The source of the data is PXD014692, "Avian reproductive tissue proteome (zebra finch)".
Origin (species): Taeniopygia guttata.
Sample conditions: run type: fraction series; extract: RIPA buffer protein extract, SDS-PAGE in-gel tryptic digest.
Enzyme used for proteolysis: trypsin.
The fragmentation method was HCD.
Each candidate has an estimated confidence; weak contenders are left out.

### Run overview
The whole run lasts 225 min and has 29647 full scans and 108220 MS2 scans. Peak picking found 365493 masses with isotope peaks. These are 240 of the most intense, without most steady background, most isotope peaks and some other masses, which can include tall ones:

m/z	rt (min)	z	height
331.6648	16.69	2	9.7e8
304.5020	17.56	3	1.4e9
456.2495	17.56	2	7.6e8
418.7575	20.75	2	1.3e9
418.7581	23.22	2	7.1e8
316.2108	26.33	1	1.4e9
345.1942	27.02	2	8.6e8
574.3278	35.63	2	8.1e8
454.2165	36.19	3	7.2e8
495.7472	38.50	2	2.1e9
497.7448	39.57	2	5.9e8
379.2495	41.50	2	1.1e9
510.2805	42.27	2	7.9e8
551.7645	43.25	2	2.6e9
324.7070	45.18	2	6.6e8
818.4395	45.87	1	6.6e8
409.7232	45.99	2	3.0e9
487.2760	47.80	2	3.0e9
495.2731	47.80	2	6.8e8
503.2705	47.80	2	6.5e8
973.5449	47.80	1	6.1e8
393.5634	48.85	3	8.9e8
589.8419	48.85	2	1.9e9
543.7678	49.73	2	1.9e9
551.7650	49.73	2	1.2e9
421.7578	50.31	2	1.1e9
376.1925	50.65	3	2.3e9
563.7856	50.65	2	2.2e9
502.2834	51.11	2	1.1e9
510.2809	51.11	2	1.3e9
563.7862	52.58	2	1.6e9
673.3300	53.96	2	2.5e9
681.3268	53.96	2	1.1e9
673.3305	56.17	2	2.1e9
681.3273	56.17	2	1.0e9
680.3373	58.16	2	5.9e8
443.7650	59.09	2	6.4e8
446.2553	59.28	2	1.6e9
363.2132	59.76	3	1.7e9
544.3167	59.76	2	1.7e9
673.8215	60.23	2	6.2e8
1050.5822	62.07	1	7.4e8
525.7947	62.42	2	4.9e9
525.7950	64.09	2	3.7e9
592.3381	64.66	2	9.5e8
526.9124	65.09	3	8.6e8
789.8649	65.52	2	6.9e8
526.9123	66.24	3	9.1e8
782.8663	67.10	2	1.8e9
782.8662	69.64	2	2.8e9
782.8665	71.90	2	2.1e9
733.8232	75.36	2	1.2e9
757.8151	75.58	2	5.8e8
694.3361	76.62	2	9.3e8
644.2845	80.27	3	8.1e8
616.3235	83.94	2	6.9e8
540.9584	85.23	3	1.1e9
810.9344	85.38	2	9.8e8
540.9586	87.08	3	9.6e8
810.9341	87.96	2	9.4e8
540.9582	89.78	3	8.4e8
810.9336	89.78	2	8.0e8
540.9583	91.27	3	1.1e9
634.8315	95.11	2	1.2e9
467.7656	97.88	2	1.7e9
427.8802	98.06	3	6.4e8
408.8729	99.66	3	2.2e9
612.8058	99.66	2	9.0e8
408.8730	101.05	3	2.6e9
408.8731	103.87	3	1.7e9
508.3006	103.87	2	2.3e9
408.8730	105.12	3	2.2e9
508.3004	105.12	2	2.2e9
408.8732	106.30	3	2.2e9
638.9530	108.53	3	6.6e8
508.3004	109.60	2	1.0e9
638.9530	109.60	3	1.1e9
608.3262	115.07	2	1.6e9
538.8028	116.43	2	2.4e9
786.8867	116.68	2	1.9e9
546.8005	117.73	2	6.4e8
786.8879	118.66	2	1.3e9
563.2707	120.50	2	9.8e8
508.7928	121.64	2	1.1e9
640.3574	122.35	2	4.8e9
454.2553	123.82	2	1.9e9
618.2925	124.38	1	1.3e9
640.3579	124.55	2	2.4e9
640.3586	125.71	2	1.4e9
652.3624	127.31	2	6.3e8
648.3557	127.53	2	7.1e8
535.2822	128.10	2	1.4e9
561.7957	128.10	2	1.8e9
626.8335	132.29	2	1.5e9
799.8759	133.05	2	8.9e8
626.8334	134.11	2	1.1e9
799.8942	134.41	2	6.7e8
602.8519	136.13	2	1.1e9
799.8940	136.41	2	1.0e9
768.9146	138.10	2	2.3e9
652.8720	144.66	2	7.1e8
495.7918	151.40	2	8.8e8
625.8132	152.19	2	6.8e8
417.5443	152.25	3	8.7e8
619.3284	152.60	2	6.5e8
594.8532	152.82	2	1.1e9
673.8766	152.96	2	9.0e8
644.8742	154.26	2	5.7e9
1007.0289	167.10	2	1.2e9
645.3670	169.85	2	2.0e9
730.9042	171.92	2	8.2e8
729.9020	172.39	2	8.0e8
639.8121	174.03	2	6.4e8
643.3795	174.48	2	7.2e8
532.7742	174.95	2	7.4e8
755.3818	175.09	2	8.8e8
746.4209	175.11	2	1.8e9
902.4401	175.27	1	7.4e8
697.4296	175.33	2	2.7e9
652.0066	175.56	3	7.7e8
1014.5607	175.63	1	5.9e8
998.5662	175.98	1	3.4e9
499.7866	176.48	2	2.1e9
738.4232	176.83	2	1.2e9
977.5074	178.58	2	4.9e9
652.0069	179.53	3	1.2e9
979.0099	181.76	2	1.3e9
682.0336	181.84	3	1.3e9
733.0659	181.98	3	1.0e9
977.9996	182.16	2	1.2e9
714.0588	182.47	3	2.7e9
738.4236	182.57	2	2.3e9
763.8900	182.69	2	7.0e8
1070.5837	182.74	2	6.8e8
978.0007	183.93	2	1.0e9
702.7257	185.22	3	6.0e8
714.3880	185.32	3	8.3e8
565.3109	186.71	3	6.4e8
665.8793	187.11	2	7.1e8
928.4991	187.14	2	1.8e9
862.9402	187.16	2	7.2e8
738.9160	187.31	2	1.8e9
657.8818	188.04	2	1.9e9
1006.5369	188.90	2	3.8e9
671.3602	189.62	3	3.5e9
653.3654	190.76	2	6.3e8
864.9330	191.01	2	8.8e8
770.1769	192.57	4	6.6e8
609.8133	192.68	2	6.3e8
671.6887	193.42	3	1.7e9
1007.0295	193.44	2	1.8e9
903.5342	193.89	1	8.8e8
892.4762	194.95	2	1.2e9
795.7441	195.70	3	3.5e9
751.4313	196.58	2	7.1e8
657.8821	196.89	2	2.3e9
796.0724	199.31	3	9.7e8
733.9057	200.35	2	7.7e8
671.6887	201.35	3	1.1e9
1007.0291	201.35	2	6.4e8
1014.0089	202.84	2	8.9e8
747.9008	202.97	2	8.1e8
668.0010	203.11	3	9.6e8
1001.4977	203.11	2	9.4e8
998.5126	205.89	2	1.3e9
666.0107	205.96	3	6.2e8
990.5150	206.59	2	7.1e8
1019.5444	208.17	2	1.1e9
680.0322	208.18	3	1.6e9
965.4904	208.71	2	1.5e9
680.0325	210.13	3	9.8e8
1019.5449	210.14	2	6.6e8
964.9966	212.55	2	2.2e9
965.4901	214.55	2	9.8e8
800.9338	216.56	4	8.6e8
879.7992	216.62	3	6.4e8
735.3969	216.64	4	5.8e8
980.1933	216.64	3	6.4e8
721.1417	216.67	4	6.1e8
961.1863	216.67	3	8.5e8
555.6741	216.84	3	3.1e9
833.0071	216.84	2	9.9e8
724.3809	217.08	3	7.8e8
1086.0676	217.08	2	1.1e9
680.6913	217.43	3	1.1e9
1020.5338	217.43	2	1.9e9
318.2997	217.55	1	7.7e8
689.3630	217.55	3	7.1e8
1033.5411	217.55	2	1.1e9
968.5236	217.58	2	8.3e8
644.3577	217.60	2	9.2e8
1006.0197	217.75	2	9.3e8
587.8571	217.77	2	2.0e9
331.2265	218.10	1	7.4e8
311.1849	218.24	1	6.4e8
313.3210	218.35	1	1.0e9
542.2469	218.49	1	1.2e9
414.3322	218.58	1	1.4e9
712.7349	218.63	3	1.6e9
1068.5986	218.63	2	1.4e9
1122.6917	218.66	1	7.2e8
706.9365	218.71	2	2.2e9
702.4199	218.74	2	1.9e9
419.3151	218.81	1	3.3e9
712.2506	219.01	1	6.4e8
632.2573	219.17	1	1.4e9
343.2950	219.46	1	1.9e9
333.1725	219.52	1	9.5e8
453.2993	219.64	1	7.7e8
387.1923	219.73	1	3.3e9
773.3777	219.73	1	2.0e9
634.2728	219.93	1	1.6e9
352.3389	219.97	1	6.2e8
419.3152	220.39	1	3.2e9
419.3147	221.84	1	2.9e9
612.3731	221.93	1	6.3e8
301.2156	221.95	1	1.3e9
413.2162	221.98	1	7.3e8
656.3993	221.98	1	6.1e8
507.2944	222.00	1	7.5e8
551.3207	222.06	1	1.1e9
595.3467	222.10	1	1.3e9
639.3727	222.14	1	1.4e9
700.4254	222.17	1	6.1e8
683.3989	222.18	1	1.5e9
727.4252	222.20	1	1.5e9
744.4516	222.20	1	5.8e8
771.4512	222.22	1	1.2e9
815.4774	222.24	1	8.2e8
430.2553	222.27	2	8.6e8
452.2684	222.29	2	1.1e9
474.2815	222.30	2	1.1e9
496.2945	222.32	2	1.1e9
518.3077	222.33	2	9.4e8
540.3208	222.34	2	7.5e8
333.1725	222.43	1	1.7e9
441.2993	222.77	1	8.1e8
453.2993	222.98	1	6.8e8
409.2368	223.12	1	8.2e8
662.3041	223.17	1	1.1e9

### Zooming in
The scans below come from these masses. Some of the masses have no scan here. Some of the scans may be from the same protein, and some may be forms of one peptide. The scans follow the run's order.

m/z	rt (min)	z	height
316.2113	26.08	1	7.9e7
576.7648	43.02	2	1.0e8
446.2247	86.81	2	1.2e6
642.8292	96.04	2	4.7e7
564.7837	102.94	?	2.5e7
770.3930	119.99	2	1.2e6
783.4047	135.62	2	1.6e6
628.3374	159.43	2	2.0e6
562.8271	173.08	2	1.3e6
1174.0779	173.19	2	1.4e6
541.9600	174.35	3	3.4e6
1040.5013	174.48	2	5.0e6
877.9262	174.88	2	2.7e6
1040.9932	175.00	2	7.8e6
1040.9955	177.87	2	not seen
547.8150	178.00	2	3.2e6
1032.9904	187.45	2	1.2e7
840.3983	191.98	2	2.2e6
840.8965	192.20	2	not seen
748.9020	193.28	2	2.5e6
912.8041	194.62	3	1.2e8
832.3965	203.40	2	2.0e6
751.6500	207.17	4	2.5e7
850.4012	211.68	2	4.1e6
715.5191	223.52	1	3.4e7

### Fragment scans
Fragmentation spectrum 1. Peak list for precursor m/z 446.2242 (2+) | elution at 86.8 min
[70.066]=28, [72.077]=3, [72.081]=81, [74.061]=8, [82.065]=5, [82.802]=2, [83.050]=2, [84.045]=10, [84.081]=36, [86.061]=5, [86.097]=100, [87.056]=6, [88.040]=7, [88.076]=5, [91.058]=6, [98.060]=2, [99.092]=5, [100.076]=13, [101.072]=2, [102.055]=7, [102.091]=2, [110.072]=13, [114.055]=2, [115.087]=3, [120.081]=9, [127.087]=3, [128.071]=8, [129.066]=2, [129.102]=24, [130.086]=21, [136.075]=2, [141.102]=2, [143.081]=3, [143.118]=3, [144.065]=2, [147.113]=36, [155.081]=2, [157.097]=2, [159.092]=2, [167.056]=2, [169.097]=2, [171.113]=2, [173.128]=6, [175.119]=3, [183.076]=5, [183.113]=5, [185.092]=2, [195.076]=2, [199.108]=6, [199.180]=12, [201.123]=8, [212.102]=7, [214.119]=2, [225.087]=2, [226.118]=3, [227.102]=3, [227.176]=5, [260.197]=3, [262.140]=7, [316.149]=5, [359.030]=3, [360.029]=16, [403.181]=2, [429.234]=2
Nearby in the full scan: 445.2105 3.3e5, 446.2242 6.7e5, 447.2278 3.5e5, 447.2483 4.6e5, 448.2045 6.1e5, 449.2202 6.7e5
Marked peaks: no assignments
Putative peptide: unknown

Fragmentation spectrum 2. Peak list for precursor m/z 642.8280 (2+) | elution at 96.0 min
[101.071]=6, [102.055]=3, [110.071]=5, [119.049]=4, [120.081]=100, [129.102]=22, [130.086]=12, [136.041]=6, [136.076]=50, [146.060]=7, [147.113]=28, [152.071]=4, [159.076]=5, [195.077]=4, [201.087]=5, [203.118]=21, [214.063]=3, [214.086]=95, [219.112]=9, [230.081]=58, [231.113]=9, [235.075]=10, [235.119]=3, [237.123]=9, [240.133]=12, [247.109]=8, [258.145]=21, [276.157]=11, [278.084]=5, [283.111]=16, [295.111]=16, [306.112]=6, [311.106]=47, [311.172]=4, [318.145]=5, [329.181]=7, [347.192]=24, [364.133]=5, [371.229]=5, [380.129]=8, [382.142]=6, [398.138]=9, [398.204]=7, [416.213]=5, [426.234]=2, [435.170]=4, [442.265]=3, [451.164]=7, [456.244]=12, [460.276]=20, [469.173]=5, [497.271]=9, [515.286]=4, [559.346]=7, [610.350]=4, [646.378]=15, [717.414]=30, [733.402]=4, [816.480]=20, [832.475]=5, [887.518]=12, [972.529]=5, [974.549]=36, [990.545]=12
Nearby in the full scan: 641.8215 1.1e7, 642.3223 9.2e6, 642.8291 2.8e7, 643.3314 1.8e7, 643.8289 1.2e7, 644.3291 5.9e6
Marked peaks: no assignments
Putative peptide: no peptide assigned

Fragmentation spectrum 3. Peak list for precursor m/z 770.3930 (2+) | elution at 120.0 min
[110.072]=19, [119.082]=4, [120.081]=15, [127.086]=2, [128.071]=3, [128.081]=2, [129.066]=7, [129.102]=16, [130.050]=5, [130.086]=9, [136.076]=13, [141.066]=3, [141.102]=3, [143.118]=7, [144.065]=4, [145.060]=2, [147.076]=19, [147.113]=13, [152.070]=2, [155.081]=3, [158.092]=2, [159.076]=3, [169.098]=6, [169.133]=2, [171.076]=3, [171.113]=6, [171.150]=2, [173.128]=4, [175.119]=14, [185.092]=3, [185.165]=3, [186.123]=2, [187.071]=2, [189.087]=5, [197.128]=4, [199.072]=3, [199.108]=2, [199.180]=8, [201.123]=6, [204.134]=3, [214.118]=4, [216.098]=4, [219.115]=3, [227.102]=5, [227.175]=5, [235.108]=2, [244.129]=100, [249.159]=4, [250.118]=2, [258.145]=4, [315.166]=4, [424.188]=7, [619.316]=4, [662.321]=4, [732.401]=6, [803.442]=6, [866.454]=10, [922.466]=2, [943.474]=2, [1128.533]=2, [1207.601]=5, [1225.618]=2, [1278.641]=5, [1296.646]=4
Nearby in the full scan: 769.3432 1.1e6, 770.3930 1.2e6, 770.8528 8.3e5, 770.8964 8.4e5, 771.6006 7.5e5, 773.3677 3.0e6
Marked peaks: immonium H (110.07) | y1-H2O+ (129.07) | y1-NH3+ (130.05) | immonium Y (136.08) | internal GT-H2O (141.07) | internal AP-CO (141.10) | internal GL-CO (143.12) | a2+ (145.06) | y1+ (147.08) | internal GT (159.08) | internal AP (169.10) | internal PV-CO (169.13) | internal GL (171.11) | internal PV (197.13) | y2-NH3+ (227.10) | y2+ (244.13) | a3+ (258.15) | y3+ (315.17) | b6+ (619.32) | y6-H2O+ (662.32) | b7+ (732.40) | b8+ (803.44) | b12-H2O+ (1207.60) | b12+ (1225.62) | b13-H2O+ (1278.64) | b13+ (1296.65)
Putative peptide: DGLPVHLAGTYTAPQ
Certainty: 90%
Protein: Ribonuclease CL2-like (LOC115495009, H0Z3B9)

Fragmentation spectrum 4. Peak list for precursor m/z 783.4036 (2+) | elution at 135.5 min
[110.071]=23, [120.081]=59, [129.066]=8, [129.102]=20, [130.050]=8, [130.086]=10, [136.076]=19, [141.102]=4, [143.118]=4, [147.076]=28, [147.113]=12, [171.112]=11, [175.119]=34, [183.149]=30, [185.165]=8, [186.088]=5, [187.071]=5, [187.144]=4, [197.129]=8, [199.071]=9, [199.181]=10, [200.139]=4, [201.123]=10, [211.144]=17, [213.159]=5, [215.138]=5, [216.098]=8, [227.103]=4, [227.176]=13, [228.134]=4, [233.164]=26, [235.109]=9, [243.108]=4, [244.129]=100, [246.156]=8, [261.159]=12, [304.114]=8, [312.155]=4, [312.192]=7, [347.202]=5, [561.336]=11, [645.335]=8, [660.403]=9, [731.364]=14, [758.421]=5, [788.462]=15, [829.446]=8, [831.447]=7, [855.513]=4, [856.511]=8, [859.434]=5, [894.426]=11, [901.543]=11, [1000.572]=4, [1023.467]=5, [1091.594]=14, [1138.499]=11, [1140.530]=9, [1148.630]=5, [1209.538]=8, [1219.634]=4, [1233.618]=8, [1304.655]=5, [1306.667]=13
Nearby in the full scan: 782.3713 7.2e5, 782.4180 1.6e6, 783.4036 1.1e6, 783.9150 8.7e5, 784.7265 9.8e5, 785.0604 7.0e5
Compared with scan 3, the neutral mass is about 26.02 Da heavier. Recurring here: that scan's y1+ and y2+. Moved by the same mass: that scan's b6+ to 645.34, b7+ to 758.42.
Marked peaks: immonium H (110.07) | y1-H2O+ (129.07) | y1-NH3+ (130.05) | immonium Y (136.08) | y1+ (147.08) | b2+ (199.07) | y2-NH3+ (227.10) | y2+ (244.13) | b3+ (312.16) | b6+ (645.34) | b7+ (758.42) | b12-H2O+ (1233.62) | b13-H2O+ (1304.66)
Putative peptide: [Delta:H(2)C(2)]-DGLPVHLAGTYTAPQ
Certainty: 90%
Protein: Ribonuclease CL2-like (LOC115495009, H0Z3B9)

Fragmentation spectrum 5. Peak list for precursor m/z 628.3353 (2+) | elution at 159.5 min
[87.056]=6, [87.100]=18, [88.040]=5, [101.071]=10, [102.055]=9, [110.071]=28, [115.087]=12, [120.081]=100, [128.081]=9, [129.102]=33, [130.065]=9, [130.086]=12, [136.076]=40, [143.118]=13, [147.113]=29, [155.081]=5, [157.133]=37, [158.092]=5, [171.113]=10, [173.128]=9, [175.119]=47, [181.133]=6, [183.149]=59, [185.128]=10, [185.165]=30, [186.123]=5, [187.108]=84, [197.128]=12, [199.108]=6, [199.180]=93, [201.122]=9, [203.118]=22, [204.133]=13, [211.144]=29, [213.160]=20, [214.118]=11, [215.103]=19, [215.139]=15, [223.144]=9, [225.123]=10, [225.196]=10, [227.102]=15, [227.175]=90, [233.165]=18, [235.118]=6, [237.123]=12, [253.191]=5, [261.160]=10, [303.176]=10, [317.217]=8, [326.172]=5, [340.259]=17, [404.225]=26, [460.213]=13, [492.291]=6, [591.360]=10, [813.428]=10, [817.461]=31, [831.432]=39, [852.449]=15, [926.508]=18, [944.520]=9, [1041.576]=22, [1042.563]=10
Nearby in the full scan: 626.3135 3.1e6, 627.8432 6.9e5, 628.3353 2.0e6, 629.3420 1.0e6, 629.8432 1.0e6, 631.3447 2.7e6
Marked peaks: no assignments
Putative peptide: no peptide assigned

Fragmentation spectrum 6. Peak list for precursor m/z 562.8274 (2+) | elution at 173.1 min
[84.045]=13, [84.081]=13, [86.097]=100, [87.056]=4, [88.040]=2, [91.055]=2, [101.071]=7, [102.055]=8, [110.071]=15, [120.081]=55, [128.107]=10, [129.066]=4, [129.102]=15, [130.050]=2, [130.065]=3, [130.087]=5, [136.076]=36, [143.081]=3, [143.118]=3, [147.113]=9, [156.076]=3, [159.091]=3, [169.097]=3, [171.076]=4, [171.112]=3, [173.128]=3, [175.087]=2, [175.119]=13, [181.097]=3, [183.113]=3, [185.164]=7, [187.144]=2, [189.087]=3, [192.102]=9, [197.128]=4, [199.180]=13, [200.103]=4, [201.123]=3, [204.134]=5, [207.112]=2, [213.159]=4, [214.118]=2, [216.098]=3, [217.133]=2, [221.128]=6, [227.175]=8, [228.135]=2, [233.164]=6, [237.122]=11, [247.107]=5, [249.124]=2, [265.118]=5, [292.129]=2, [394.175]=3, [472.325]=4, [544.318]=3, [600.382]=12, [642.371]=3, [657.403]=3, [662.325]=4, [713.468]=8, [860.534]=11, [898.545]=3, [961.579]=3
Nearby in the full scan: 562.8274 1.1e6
Marked peaks: immonium Q-NH3 (84.05) | immonium L/I (86.10) | immonium Q (101.07) | immonium F (120.08) | immonium Y (136.08) | y1+ (175.12) | internal LI-CO (199.18) | internal QA (200.10) | internal TF-CO (221.13) | internal LI (227.18) | a2+ (237.12) | b2-H2O+ (247.11) | internal TF (249.12) | b2+ (265.12) | b3-H2O+ (394.18) | y4+ (472.33) | y5+ (600.38) | y6+ (713.47) | y7+ (860.53) | y8+ (961.58)
Putative peptide: YTFIQALIR
Certainty: 99%
Protein: Nucleoporin 205 (NUP205, H0ZFS3)

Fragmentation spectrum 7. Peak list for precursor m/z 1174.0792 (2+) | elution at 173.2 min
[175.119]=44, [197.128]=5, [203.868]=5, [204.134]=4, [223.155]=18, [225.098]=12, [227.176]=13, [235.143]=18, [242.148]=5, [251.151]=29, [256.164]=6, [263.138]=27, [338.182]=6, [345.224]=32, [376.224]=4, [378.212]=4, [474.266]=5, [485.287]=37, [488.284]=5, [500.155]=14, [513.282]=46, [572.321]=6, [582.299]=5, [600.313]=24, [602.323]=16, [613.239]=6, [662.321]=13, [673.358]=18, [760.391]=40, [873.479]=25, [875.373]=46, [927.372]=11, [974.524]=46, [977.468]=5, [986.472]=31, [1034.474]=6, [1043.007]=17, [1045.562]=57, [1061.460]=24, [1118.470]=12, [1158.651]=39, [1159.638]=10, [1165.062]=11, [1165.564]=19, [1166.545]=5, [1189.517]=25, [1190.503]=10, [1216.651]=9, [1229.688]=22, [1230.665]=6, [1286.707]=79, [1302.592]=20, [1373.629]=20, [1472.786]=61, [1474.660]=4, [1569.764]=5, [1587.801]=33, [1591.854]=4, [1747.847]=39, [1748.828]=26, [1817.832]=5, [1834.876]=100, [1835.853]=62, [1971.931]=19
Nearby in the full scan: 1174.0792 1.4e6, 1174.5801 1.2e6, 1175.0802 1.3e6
Marked peaks: y1+ (175.12) | internal LH-CO (223.16) | internal HS (225.10) | a2+ (235.14) | internal GAL (242.15) | internal LH (251.15) | internal ALA (256.16) | b2+ (263.14) | internal LHS (338.18) | y3+ (345.22) | b3+ (376.22) | y4+ (474.27) | a4+ (485.29) | internal HSC[Carbamidomethyl]D (500.16) | b4+ (513.28) | a5+ (572.32) | b5-H2O+ (582.30) | b5+ (600.31) | y5+ (602.32) | y6+ (673.36) | y7+ (760.39) | y8+ (873.48) | b7+ (875.37) | y9+ (974.52) | y18-H2O++ (977.47) | y18++ (986.47) | y19++ (1043.01) | y10+ (1045.56) | b8+ (1061.46) | b9+ (1118.47) | y11+ (1158.65) | precursor-H2O++ (1165.06) | precursor-NH3++ (1165.56) | b10+ (1189.52) | y12+ (1229.69) | y13+ (1286.71) | b11+ (1302.59) | b12+ (1373.63) | y14+ (1472.79) | b13+ (1474.66) | b14-H2O+ (1569.76) | y15+ (1587.80) | y16+ (1747.85) | y17-NH3+ (1817.83) | y17+ (1834.88) | y18+ (1971.93)
Putative peptide: YVLHSC[Carbamidomethyl]DWGALATLSAQEGLR
Certainty: 99%
Protein: Cellular repressor of E1A stimulateds 1 (CREG1, A0A674GFA3)

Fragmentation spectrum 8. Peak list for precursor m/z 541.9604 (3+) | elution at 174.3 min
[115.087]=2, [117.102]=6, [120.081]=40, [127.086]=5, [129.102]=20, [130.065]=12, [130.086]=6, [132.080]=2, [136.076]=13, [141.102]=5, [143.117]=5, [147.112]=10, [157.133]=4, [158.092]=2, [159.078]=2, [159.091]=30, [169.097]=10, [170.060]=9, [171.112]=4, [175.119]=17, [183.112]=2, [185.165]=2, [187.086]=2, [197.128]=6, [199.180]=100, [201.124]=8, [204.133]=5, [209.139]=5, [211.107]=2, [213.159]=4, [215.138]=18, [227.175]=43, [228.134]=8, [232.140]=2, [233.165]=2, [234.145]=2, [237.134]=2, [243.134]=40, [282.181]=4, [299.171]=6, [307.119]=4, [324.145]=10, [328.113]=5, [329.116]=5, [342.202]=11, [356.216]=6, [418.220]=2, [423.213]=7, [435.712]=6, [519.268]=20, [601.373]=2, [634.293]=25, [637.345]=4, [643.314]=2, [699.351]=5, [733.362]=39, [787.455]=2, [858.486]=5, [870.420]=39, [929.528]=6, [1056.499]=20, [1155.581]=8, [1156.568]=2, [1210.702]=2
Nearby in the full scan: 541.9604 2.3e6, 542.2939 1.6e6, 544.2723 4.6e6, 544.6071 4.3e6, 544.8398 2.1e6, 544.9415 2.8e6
Marked peaks: y1-NH3+ (158.09) | immonium W (159.09) | y1+ (175.12) | a2+ (199.18) | internal HV-CO (209.14) | internal LE-CO (215.14) | b2+ (227.18) | y2+ (232.14) | internal HV (237.13) | internal LE (243.13) | internal WH (324.15) | internal LEV (342.20) | internal LLE (356.22) | y3+ (418.22) | internal VWH (423.21) | y7++ (435.71) | y4+ (519.27) | y5+ (634.29) | y11++ (699.35) | y6+ (733.36) | y7+ (870.42) | y8+ (1056.50)
Putative peptide: LLLEVWHVDTWGR
Certainty: 99%
Protein: B9 domain-containing protein 2 (A0A674HK19)

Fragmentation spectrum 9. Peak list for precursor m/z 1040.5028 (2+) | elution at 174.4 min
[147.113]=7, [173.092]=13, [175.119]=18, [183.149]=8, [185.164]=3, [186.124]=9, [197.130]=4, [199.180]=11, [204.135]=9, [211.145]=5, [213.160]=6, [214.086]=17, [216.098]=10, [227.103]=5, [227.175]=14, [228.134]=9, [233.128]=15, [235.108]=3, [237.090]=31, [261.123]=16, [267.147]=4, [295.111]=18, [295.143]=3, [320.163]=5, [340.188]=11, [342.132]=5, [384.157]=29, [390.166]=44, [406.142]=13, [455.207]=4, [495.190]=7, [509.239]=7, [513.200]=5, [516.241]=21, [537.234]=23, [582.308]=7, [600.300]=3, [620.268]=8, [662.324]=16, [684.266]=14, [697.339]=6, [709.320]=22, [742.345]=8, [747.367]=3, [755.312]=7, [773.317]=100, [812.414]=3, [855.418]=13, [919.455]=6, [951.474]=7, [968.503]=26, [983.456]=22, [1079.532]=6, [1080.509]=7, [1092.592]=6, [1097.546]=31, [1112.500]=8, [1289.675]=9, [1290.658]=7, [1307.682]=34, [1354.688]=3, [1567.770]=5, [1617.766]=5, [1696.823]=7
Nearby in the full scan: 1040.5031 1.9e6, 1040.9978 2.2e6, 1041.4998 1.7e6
Marked peaks: y2-CH4SO+ (173.09) | internal PI-CO (183.15) | internal GK (186.12) | internal LL-CO (199.18) | internal PI (211.15) | b2+ (216.10) | internal PE (227.10) | internal LL (227.18) | internal PY-CO (233.13) | y2+ (237.09) | internal PY (261.12) | internal FM[Oxidation] (295.11) | y3-CH4SO+ (320.16) | internal PEL (340.19) | internal DPE (342.13) | y3+ (384.16) | internal PYE (390.17) | y4-H2O+ (495.19) | y4+ (513.20) | b5+ (516.24) | internal PYEF (537.23) | internal PIPYE (600.30) | internal PYEFM[Oxidation] (684.27) | y6-CH4SO+ (709.32) | b7+ (742.35) | internal PIPYEF (747.37) | y6-H2O+ (755.31) | y6+ (773.32) | b8+ (855.42) | y8-CH4SO+ (919.46) | b9-NH3+ (951.47) | b9+ (968.50) | y8+ (983.46) | b10-H2O+ (1079.53) | b10-NH3+ (1080.51) | b10+ (1097.55) | y9+ (1112.50) | b12-H2O+ (1289.68) | b12-NH3+ (1290.66) | b12+ (1307.68) | b15+ (1696.82)
Putative peptide: TNGKDPELLEPIPYEFM[Oxidation]A
Certainty: 99%
Protein: Large ribosomal subunit protein eL21 (RPL21, B5FY47)

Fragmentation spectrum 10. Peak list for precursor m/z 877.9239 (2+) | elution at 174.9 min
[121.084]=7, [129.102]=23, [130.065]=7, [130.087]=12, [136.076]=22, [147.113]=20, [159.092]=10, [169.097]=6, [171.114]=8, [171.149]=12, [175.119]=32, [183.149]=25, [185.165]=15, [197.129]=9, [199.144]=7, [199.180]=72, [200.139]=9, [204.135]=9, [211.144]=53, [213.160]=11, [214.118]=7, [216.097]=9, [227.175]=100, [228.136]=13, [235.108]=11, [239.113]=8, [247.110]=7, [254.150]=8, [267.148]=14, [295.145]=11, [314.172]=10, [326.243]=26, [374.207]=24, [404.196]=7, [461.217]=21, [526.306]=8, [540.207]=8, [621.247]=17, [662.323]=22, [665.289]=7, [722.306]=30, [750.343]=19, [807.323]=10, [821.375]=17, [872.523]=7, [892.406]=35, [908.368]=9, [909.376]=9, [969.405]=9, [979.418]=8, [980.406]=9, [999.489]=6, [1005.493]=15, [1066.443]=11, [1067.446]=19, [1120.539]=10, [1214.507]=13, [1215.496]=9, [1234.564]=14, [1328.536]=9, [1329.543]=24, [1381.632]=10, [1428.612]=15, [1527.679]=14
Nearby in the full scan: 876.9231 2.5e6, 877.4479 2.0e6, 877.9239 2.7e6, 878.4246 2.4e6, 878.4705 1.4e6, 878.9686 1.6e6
Marked peaks: immonium Y (136.08) | y1+ (175.12) | a2+ (183.15) | b2+ (211.14) | internal AVG (228.14) | b3+ (374.21) | internal YFND (540.21) | y5+ (665.29) | y6+ (722.31) | b6+ (750.34) | y7+ (821.38) | y8+ (892.41) | y9+ (1005.49) | y11+ (1234.56) | y12+ (1381.63) | y13-NH3+ (1527.68)
Putative peptide: [Delta:H(2)C(2)]-LAYFNDIAVGAVC[Carbamidomethyl]C[Carbamidomethyl]R
Certainty: 85%
Close rivals: none of these (15%)
Protein: N-alpha-acetyltransferase 50 (NAA50, A0A674HGZ8)

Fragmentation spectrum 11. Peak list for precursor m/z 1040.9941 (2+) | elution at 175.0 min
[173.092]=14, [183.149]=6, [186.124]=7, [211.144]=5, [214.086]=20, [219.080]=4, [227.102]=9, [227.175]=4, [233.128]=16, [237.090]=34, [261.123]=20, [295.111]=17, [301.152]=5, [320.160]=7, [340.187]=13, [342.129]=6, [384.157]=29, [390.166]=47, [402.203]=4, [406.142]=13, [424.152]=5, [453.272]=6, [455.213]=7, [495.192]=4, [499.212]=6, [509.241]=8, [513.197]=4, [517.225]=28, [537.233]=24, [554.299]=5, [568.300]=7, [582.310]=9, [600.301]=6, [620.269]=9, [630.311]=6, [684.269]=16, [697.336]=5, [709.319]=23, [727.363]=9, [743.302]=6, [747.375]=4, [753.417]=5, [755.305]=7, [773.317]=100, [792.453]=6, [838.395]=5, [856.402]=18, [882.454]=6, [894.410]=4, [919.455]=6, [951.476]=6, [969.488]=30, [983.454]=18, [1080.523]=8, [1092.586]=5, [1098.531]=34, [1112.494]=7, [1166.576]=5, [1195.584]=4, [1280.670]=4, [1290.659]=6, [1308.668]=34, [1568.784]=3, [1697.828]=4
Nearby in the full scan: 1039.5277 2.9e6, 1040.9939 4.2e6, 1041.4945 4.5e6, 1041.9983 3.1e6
Against scan 9, this peptide measures about 0.98 Da heavier. Recurring here: scan 9's y2+, y3+, y4+, y6+, y8+ and y9+. Moved by the same mass: scan 9's b5+ to 517.23, b8+ to 856.40, b9+ to 969.49, b10+ to 1098.53, b12+ to 1308.67.
Marked peaks: y2-CH4SO+ (173.09) | internal PI-CO (183.15) | internal GK (186.12) | internal PI (211.14) | y2-H2O+ (219.08) | internal PE (227.10) | internal LL (227.18) | internal PY-CO (233.13) | y2+ (237.09) | internal PY (261.12) | internal FM[Oxidation] (295.11) | internal N[Deamidated]GK (301.15) | y3-CH4SO+ (320.16) | internal PEL (340.19) | internal DPE (342.13) | y3+ (384.16) | internal PYE (390.17) | b4+ (402.20) | internal EFM[Oxidation]-H2O (406.14) | internal EFM[Oxidation] (424.15) | internal PELL (453.27) | internal DPEL (455.21) | y4-H2O+ (495.19) | b5-H2O+ (499.21) | y4+ (513.20) | b5+ (517.23) | internal PYEF (537.23) | internal PELLE (582.31) | internal PIPYE (600.30) | internal PYEFM[Oxidation] (684.27) | y6-CH4SO+ (709.32) | internal PIPYEF (747.38) | y6-H2O+ (755.31) | y6+ (773.32) | b8-H2O+ (838.40) | b8+ (856.40) | y8-CH4SO+ (919.46) | b9-H2O+ (951.48) | b9+ (969.49) | y8+ (983.45) | b10-H2O+ (1080.52) | b10+ (1098.53) | y9+ (1112.49) | b11+ (1195.58) | a12+ (1280.67) | b12-H2O+ (1290.66) | b12+ (1308.67) | b14+ (1568.78) | b15+ (1697.83)
Putative peptide: TN[Deamidated]GKDPELLEPIPYEFM[Oxidation]A
Certainty: 90%
Protein: Large ribosomal subunit protein eL21 (RPL21, B5FY47)

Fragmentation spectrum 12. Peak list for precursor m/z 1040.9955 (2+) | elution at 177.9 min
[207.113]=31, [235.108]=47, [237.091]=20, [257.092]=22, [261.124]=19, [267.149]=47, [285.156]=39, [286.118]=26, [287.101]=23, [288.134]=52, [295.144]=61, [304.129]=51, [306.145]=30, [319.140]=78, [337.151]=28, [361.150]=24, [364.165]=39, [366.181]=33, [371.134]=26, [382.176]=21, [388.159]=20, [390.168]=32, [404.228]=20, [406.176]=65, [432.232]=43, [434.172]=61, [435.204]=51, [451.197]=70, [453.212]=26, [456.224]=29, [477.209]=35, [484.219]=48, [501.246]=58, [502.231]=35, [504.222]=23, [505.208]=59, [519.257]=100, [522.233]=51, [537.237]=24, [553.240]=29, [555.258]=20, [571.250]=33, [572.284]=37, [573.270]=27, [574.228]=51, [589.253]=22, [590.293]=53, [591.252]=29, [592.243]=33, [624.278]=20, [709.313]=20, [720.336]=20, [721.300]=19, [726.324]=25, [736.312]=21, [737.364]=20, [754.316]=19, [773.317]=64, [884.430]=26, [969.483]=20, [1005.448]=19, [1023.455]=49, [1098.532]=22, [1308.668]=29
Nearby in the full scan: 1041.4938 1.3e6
Marked peaks: y2+ (237.09) | y6+ (773.32) | b9+ (969.48) | b10+ (1098.53) | b12+ (1308.67)
Putative peptide: TN[Deamidated]GKDPELLEPIPYEFM[Oxidation]A
Certainty: 45%
Close rivals: none of these (55%)
Protein: Large ribosomal subunit protein eL21 (RPL21, B5FY47), if the peptide is right

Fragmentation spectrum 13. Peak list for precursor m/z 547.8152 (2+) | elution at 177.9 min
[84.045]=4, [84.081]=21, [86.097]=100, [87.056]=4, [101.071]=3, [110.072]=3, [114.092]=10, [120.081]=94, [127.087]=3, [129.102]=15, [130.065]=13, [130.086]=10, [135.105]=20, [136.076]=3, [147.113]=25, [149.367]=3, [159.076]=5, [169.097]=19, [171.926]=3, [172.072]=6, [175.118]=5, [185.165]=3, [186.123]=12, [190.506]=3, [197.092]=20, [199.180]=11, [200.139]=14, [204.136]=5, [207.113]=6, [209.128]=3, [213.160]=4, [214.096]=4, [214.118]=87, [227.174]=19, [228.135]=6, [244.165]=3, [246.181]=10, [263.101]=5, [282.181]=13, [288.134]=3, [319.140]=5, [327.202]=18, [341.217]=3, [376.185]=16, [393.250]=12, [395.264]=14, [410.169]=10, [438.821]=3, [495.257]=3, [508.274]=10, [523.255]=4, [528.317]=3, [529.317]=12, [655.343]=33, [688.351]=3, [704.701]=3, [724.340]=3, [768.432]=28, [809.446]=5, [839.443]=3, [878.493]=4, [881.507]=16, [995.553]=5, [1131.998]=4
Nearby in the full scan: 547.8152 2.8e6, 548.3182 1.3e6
Marked peaks: immonium K-NH3 (84.08) | immonium L/I (86.10) | immonium N (87.06) | immonium F (120.08) | y1-H2O+ (129.10) | y1-NH3+ (130.09) | y1+ (147.11) | a2+ (186.12) | b2-NH3+ (197.09) | internal LL-CO (199.18) | internal NL-CO (200.14) | b2+ (214.12) | internal LL (227.17) | internal NL (228.14) | y2+ (246.18) | internal FD (263.10) | b3+ (327.20) | internal NLL (341.22) | internal LFD (376.19) | y3+ (393.25) | internal FDF (410.17) | y4+ (508.27) | internal LFDF (523.26) | y5+ (655.34) | y6+ (768.43) | y7+ (881.51) | y8+ (995.55)
Putative peptide: VNLLFDFVK
Certainty: 99%
Protein: Eukaryotic translation initiation factor 5 (EIF5, A0A674HK89)

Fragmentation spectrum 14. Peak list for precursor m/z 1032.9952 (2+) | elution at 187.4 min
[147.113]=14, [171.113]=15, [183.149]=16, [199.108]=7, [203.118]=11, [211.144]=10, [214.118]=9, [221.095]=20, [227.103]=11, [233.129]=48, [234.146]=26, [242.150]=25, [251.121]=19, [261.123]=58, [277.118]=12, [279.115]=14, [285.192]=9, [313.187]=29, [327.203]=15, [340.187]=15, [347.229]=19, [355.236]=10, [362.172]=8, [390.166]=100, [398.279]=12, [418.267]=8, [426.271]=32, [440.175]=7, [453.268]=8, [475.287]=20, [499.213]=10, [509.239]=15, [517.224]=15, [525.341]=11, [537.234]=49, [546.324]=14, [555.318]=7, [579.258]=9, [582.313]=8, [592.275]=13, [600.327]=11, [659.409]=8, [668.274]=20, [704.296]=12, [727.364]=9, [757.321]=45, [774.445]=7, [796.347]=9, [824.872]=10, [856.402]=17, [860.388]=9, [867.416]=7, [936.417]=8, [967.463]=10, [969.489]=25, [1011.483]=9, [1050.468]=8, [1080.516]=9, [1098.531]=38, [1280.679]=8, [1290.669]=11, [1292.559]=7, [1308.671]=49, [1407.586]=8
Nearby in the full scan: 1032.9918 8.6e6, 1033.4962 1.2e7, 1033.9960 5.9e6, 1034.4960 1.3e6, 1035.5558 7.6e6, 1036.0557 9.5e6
Against scan 11, this peptide measures about 16.00 Da lighter. The peaks in common include that scan's b5+, b8+, b9+, b10+ and b12+. Moved by the same mass: that scan's y2+ to 221.10, y6+ to 757.32, y8+ to 967.46.
Marked peaks: y2+ (221.10) | internal PEL (340.19) | internal PYE (390.17) | internal PELL (453.27) | b5-H2O+ (499.21) | b5+ (517.22) | internal PYEF (537.23) | internal PELLE (582.31) | internal PYEFM (668.27) | y6+ (757.32) | b8+ (856.40) | y8+ (967.46) | b9+ (969.49) | b10-H2O+ (1080.52) | b10+ (1098.53) | a12+ (1280.68) | b12+ (1308.67)
Putative peptide: TN[Deamidated]GKDPELLEPIPYEFMA
Certainty: 85%
Close rivals: none of these (15%)
Protein: Large ribosomal subunit protein eL21 (RPL21, B5FY47)

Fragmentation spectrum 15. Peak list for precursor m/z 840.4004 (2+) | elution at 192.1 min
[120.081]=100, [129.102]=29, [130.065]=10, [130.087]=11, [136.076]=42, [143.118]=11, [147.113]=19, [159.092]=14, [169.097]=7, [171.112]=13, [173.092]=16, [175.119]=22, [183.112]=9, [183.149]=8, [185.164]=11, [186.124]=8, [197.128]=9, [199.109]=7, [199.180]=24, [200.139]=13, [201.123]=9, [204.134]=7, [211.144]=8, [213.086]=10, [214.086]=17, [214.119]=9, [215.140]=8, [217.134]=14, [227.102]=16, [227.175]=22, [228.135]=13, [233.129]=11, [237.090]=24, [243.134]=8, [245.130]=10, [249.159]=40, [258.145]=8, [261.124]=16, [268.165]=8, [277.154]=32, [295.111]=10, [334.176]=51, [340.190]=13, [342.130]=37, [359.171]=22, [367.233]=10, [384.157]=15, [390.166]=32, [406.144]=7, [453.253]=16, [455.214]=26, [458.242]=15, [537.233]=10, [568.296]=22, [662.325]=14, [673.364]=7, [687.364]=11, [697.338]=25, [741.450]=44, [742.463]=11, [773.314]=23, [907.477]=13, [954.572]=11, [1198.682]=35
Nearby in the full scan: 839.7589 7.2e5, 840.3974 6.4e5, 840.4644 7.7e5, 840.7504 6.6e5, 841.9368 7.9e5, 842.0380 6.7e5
Relative to scan 9, this peptide measures about 400.20 Da lighter. Shared peaks include scan 9's y2+, y3+ and y6+. Shifted by that mass: that scan's b8+ to 455.21 (b4+ here), b9+ to 568.30 (b5+ here), b10+ to 697.34 (b6+ here), b12+ to 907.48 (b8+ here).
Marked peaks: immonium F (120.08) | immonium Y (136.08) | y2-CH4SO+ (173.09) | b2+ (213.09) | y2+ (237.09) | b3+ (342.13) | y3+ (384.16) | internal PYE (390.17) | b4+ (455.21) | internal PYEF (537.23) | b5+ (568.30) | b6+ (697.34) | y6+ (773.31) | b8+ (907.48)
Putative peptide: DPELLEPIPYEFM[Oxidation]A
Certainty: 99%
Protein: Large ribosomal subunit protein eL21 (RPL21, B5FY47)

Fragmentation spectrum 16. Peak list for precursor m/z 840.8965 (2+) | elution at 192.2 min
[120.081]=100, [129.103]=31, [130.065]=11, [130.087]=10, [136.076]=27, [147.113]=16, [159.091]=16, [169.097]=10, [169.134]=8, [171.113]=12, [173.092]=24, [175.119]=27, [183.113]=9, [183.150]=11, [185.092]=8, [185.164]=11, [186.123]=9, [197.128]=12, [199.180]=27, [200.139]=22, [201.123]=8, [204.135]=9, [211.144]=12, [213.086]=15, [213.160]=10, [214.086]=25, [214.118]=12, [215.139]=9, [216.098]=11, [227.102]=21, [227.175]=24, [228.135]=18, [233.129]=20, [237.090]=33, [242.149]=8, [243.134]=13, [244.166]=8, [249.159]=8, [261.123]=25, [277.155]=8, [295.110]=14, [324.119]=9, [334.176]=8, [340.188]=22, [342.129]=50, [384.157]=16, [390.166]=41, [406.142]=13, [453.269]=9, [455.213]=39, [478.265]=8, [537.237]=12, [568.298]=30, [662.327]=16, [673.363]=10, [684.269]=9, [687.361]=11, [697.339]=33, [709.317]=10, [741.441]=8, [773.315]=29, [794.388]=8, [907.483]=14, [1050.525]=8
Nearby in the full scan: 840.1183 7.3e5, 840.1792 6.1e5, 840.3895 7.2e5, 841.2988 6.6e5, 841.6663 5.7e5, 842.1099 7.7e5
Marked peaks: immonium F (120.08) | immonium Y (136.08) | y2-CH4SO+ (173.09) | a2+ (185.09) | b2+ (213.09) | y2+ (237.09) | b3-H2O+ (324.12) | internal PEL (340.19) | b3+ (342.13) | y3+ (384.16) | internal PYE (390.17) | internal PELL (453.27) | b4+ (455.21) | internal PYEF (537.24) | b5+ (568.30) | internal PYEFM[Oxidation] (684.27) | b6+ (697.34) | y6-CH4SO+ (709.32) | y6+ (773.32) | b7+ (794.39) | b8+ (907.48)
Putative peptide: DPELLEPIPYEFM[Oxidation]A as its M+1 isotope
Certainty: 99%
Protein: Large ribosomal subunit protein eL21 (RPL21, B5FY47)

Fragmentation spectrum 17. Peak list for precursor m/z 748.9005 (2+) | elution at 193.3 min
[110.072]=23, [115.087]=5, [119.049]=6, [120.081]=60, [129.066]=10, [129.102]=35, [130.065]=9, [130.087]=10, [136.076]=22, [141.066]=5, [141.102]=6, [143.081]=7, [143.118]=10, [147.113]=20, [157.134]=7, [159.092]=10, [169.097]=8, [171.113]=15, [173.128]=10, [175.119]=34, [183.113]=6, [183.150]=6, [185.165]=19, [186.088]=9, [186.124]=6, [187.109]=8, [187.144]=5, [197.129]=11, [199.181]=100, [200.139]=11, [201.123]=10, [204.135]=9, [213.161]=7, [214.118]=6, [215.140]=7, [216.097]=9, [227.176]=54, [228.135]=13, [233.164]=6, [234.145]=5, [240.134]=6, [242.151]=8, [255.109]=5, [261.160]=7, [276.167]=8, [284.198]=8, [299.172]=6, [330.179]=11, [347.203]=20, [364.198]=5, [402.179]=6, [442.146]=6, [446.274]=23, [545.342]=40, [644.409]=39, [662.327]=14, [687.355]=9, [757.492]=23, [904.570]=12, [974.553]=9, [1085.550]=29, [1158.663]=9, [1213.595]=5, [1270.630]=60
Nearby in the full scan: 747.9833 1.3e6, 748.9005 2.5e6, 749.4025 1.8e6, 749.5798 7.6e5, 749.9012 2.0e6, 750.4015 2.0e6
Marked peaks: no assignments
Putative peptide: no peptide assigned

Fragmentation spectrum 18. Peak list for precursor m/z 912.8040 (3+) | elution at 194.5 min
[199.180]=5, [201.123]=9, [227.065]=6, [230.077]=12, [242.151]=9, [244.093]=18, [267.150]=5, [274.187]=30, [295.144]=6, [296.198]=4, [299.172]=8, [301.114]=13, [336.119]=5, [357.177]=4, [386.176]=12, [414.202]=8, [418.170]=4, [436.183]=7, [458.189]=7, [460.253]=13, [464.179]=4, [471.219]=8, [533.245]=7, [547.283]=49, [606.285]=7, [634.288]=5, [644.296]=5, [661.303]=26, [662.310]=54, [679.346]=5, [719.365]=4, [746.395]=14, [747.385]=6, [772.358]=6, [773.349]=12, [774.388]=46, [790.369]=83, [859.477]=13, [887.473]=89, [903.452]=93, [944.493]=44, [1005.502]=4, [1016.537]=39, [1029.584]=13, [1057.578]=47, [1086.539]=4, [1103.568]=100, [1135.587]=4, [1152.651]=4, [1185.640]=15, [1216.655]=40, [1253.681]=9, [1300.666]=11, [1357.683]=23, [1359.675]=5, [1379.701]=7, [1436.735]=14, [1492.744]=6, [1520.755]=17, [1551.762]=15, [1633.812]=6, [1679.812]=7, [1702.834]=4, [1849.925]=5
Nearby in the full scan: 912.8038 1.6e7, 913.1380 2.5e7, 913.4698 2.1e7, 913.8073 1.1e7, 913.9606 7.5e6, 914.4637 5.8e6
Marked peaks: no assignments
Putative peptide: unknown

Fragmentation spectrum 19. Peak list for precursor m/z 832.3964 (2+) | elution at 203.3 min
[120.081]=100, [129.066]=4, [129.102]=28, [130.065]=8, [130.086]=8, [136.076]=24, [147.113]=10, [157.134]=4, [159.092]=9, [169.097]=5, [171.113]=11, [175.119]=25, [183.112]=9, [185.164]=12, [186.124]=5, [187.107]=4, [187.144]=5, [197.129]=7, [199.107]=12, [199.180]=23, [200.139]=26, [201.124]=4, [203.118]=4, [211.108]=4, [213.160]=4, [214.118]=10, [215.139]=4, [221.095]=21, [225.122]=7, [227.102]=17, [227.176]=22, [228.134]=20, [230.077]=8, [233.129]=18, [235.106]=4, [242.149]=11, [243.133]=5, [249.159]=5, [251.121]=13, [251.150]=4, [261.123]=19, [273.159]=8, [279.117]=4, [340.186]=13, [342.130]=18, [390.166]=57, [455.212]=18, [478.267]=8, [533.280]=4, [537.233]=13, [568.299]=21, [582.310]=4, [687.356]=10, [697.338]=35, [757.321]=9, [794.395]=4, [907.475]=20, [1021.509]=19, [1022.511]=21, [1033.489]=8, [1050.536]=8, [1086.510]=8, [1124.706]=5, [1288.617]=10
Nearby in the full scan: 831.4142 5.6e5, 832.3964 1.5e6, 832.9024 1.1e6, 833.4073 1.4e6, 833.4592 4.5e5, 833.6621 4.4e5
Compared with scan 15, this peptide measures about 16.01 Da lighter. The peaks in common include scan 15's b3+, b4+, b5+, b6+ and b8+. Moved by the same mass: scan 15's y6+ to 757.32.
Marked peaks: immonium F (120.08) | immonium Y (136.08) | y2+ (221.10) | internal PEL (340.19) | b3+ (342.13) | internal PYE (390.17) | b4+ (455.21) | internal PYEF (537.23) | b5+ (568.30) | internal PELLE (582.31) | b6+ (697.34) | y6+ (757.32) | b7+ (794.40) | b8+ (907.48)
Putative peptide: DPELLEPIPYEFMA
Certainty: 99%
Protein: Large ribosomal subunit protein eL21 (RPL21, B5FY47)

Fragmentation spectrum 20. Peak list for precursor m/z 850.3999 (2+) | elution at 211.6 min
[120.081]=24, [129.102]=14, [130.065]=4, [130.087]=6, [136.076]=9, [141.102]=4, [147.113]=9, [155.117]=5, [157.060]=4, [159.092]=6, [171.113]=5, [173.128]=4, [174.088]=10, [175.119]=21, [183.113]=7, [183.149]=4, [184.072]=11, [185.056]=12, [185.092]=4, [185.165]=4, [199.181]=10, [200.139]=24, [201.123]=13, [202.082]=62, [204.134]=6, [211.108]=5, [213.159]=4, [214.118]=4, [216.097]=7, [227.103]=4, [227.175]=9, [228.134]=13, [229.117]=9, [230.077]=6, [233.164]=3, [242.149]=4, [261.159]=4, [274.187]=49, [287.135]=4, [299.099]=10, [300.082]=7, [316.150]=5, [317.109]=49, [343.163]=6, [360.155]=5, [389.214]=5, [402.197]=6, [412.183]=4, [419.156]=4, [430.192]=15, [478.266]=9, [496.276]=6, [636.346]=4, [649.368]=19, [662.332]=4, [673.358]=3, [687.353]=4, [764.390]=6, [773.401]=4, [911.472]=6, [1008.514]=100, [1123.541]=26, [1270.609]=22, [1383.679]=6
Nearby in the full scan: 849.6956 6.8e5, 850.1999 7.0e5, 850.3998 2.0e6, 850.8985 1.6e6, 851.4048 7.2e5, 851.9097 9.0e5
Marked peaks: immonium F (120.08) | a2+ (174.09) | y1+ (175.12) | b2-H2O+ (184.07) | b2-NH3+ (185.06) | internal DL-CO (201.12) | b2+ (202.08) | internal DL (229.12) | internal LF-CO (233.16) | internal LF (261.16) | y2+ (274.19) | b3-H2O+ (299.10) | b3-NH3+ (300.08) | internal SDL (316.15) | b3+ (317.11) | internal FDP (360.16) | y3+ (389.21) | a4+ (402.20) | b4-H2O+ (412.18) | b4+ (430.19) | y5+ (649.37) | y6+ (764.39) | y8+ (1008.51) | y9+ (1123.54) | y10+ (1270.61)
Putative peptide: NSDLFDPFDLFDVR
Certainty: 99%
Protein: Vav guanine nucleotide exchange factor 2 (VAV2, A0A674H0R5)

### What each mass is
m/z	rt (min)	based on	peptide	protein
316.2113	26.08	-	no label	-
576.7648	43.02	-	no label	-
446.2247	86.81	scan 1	no label	-
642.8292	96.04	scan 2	no label	-
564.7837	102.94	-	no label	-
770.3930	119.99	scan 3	DGLPVHLAGTYTAPQ	Ribonuclease CL2-like (H0Z3B9)
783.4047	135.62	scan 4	[Delta:H(2)C(2)]-DGLPVHLAGTYTAPQ	Ribonuclease CL2-like (H0Z3B9)
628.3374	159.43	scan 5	no label	-
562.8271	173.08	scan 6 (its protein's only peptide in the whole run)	YTFIQALIR	NUP205 (rests on one peptide)
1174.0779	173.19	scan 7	YVLHSC[Carbamidomethyl]DWGALATLSAQEGLR	CREG1
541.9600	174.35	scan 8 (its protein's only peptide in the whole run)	LLLEVWHVDTWGR	B9 domain-containing protein 2 (A0A674HK19) (rests on one peptide)
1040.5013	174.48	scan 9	TNGKDPELLEPIPYEFM[Oxidation]A	RPL21
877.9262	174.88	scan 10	[Delta:H(2)C(2)]-LAYFNDIAVGAVC[Carbamidomethyl]C[Carbamidomethyl]R	NAA50
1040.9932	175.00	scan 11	TN[Deamidated]GKDPELLEPIPYEFM[Oxidation]A	RPL21
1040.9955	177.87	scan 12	TN[Deamidated]GKDPELLEPIPYEFM[Oxidation]A (only a guess)	RPL21, if the peptide is right
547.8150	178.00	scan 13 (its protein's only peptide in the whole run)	VNLLFDFVK	EIF5 (rests on one peptide)
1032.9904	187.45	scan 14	TN[Deamidated]GKDPELLEPIPYEFMA	RPL21
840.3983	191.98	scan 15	DPELLEPIPYEFM[Oxidation]A	RPL21
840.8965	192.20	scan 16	DPELLEPIPYEFM[Oxidation]A as its M+1 isotope	RPL21
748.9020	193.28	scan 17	no label	-
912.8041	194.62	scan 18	no label	-
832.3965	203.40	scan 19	DPELLEPIPYEFMA	RPL21
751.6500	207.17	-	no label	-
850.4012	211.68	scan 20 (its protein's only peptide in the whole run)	NSDLFDPFDLFDVR	VAV2 (rests on one peptide)
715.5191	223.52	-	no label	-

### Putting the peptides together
- Scans 9, 11, 14, 15, 16 and 19: 2 peptides of Large ribosomal subunit protein eL21 (RPL21, B5FY47). These scans cover residues 143-160 of its 160 residues. Scan 12 may belong here too.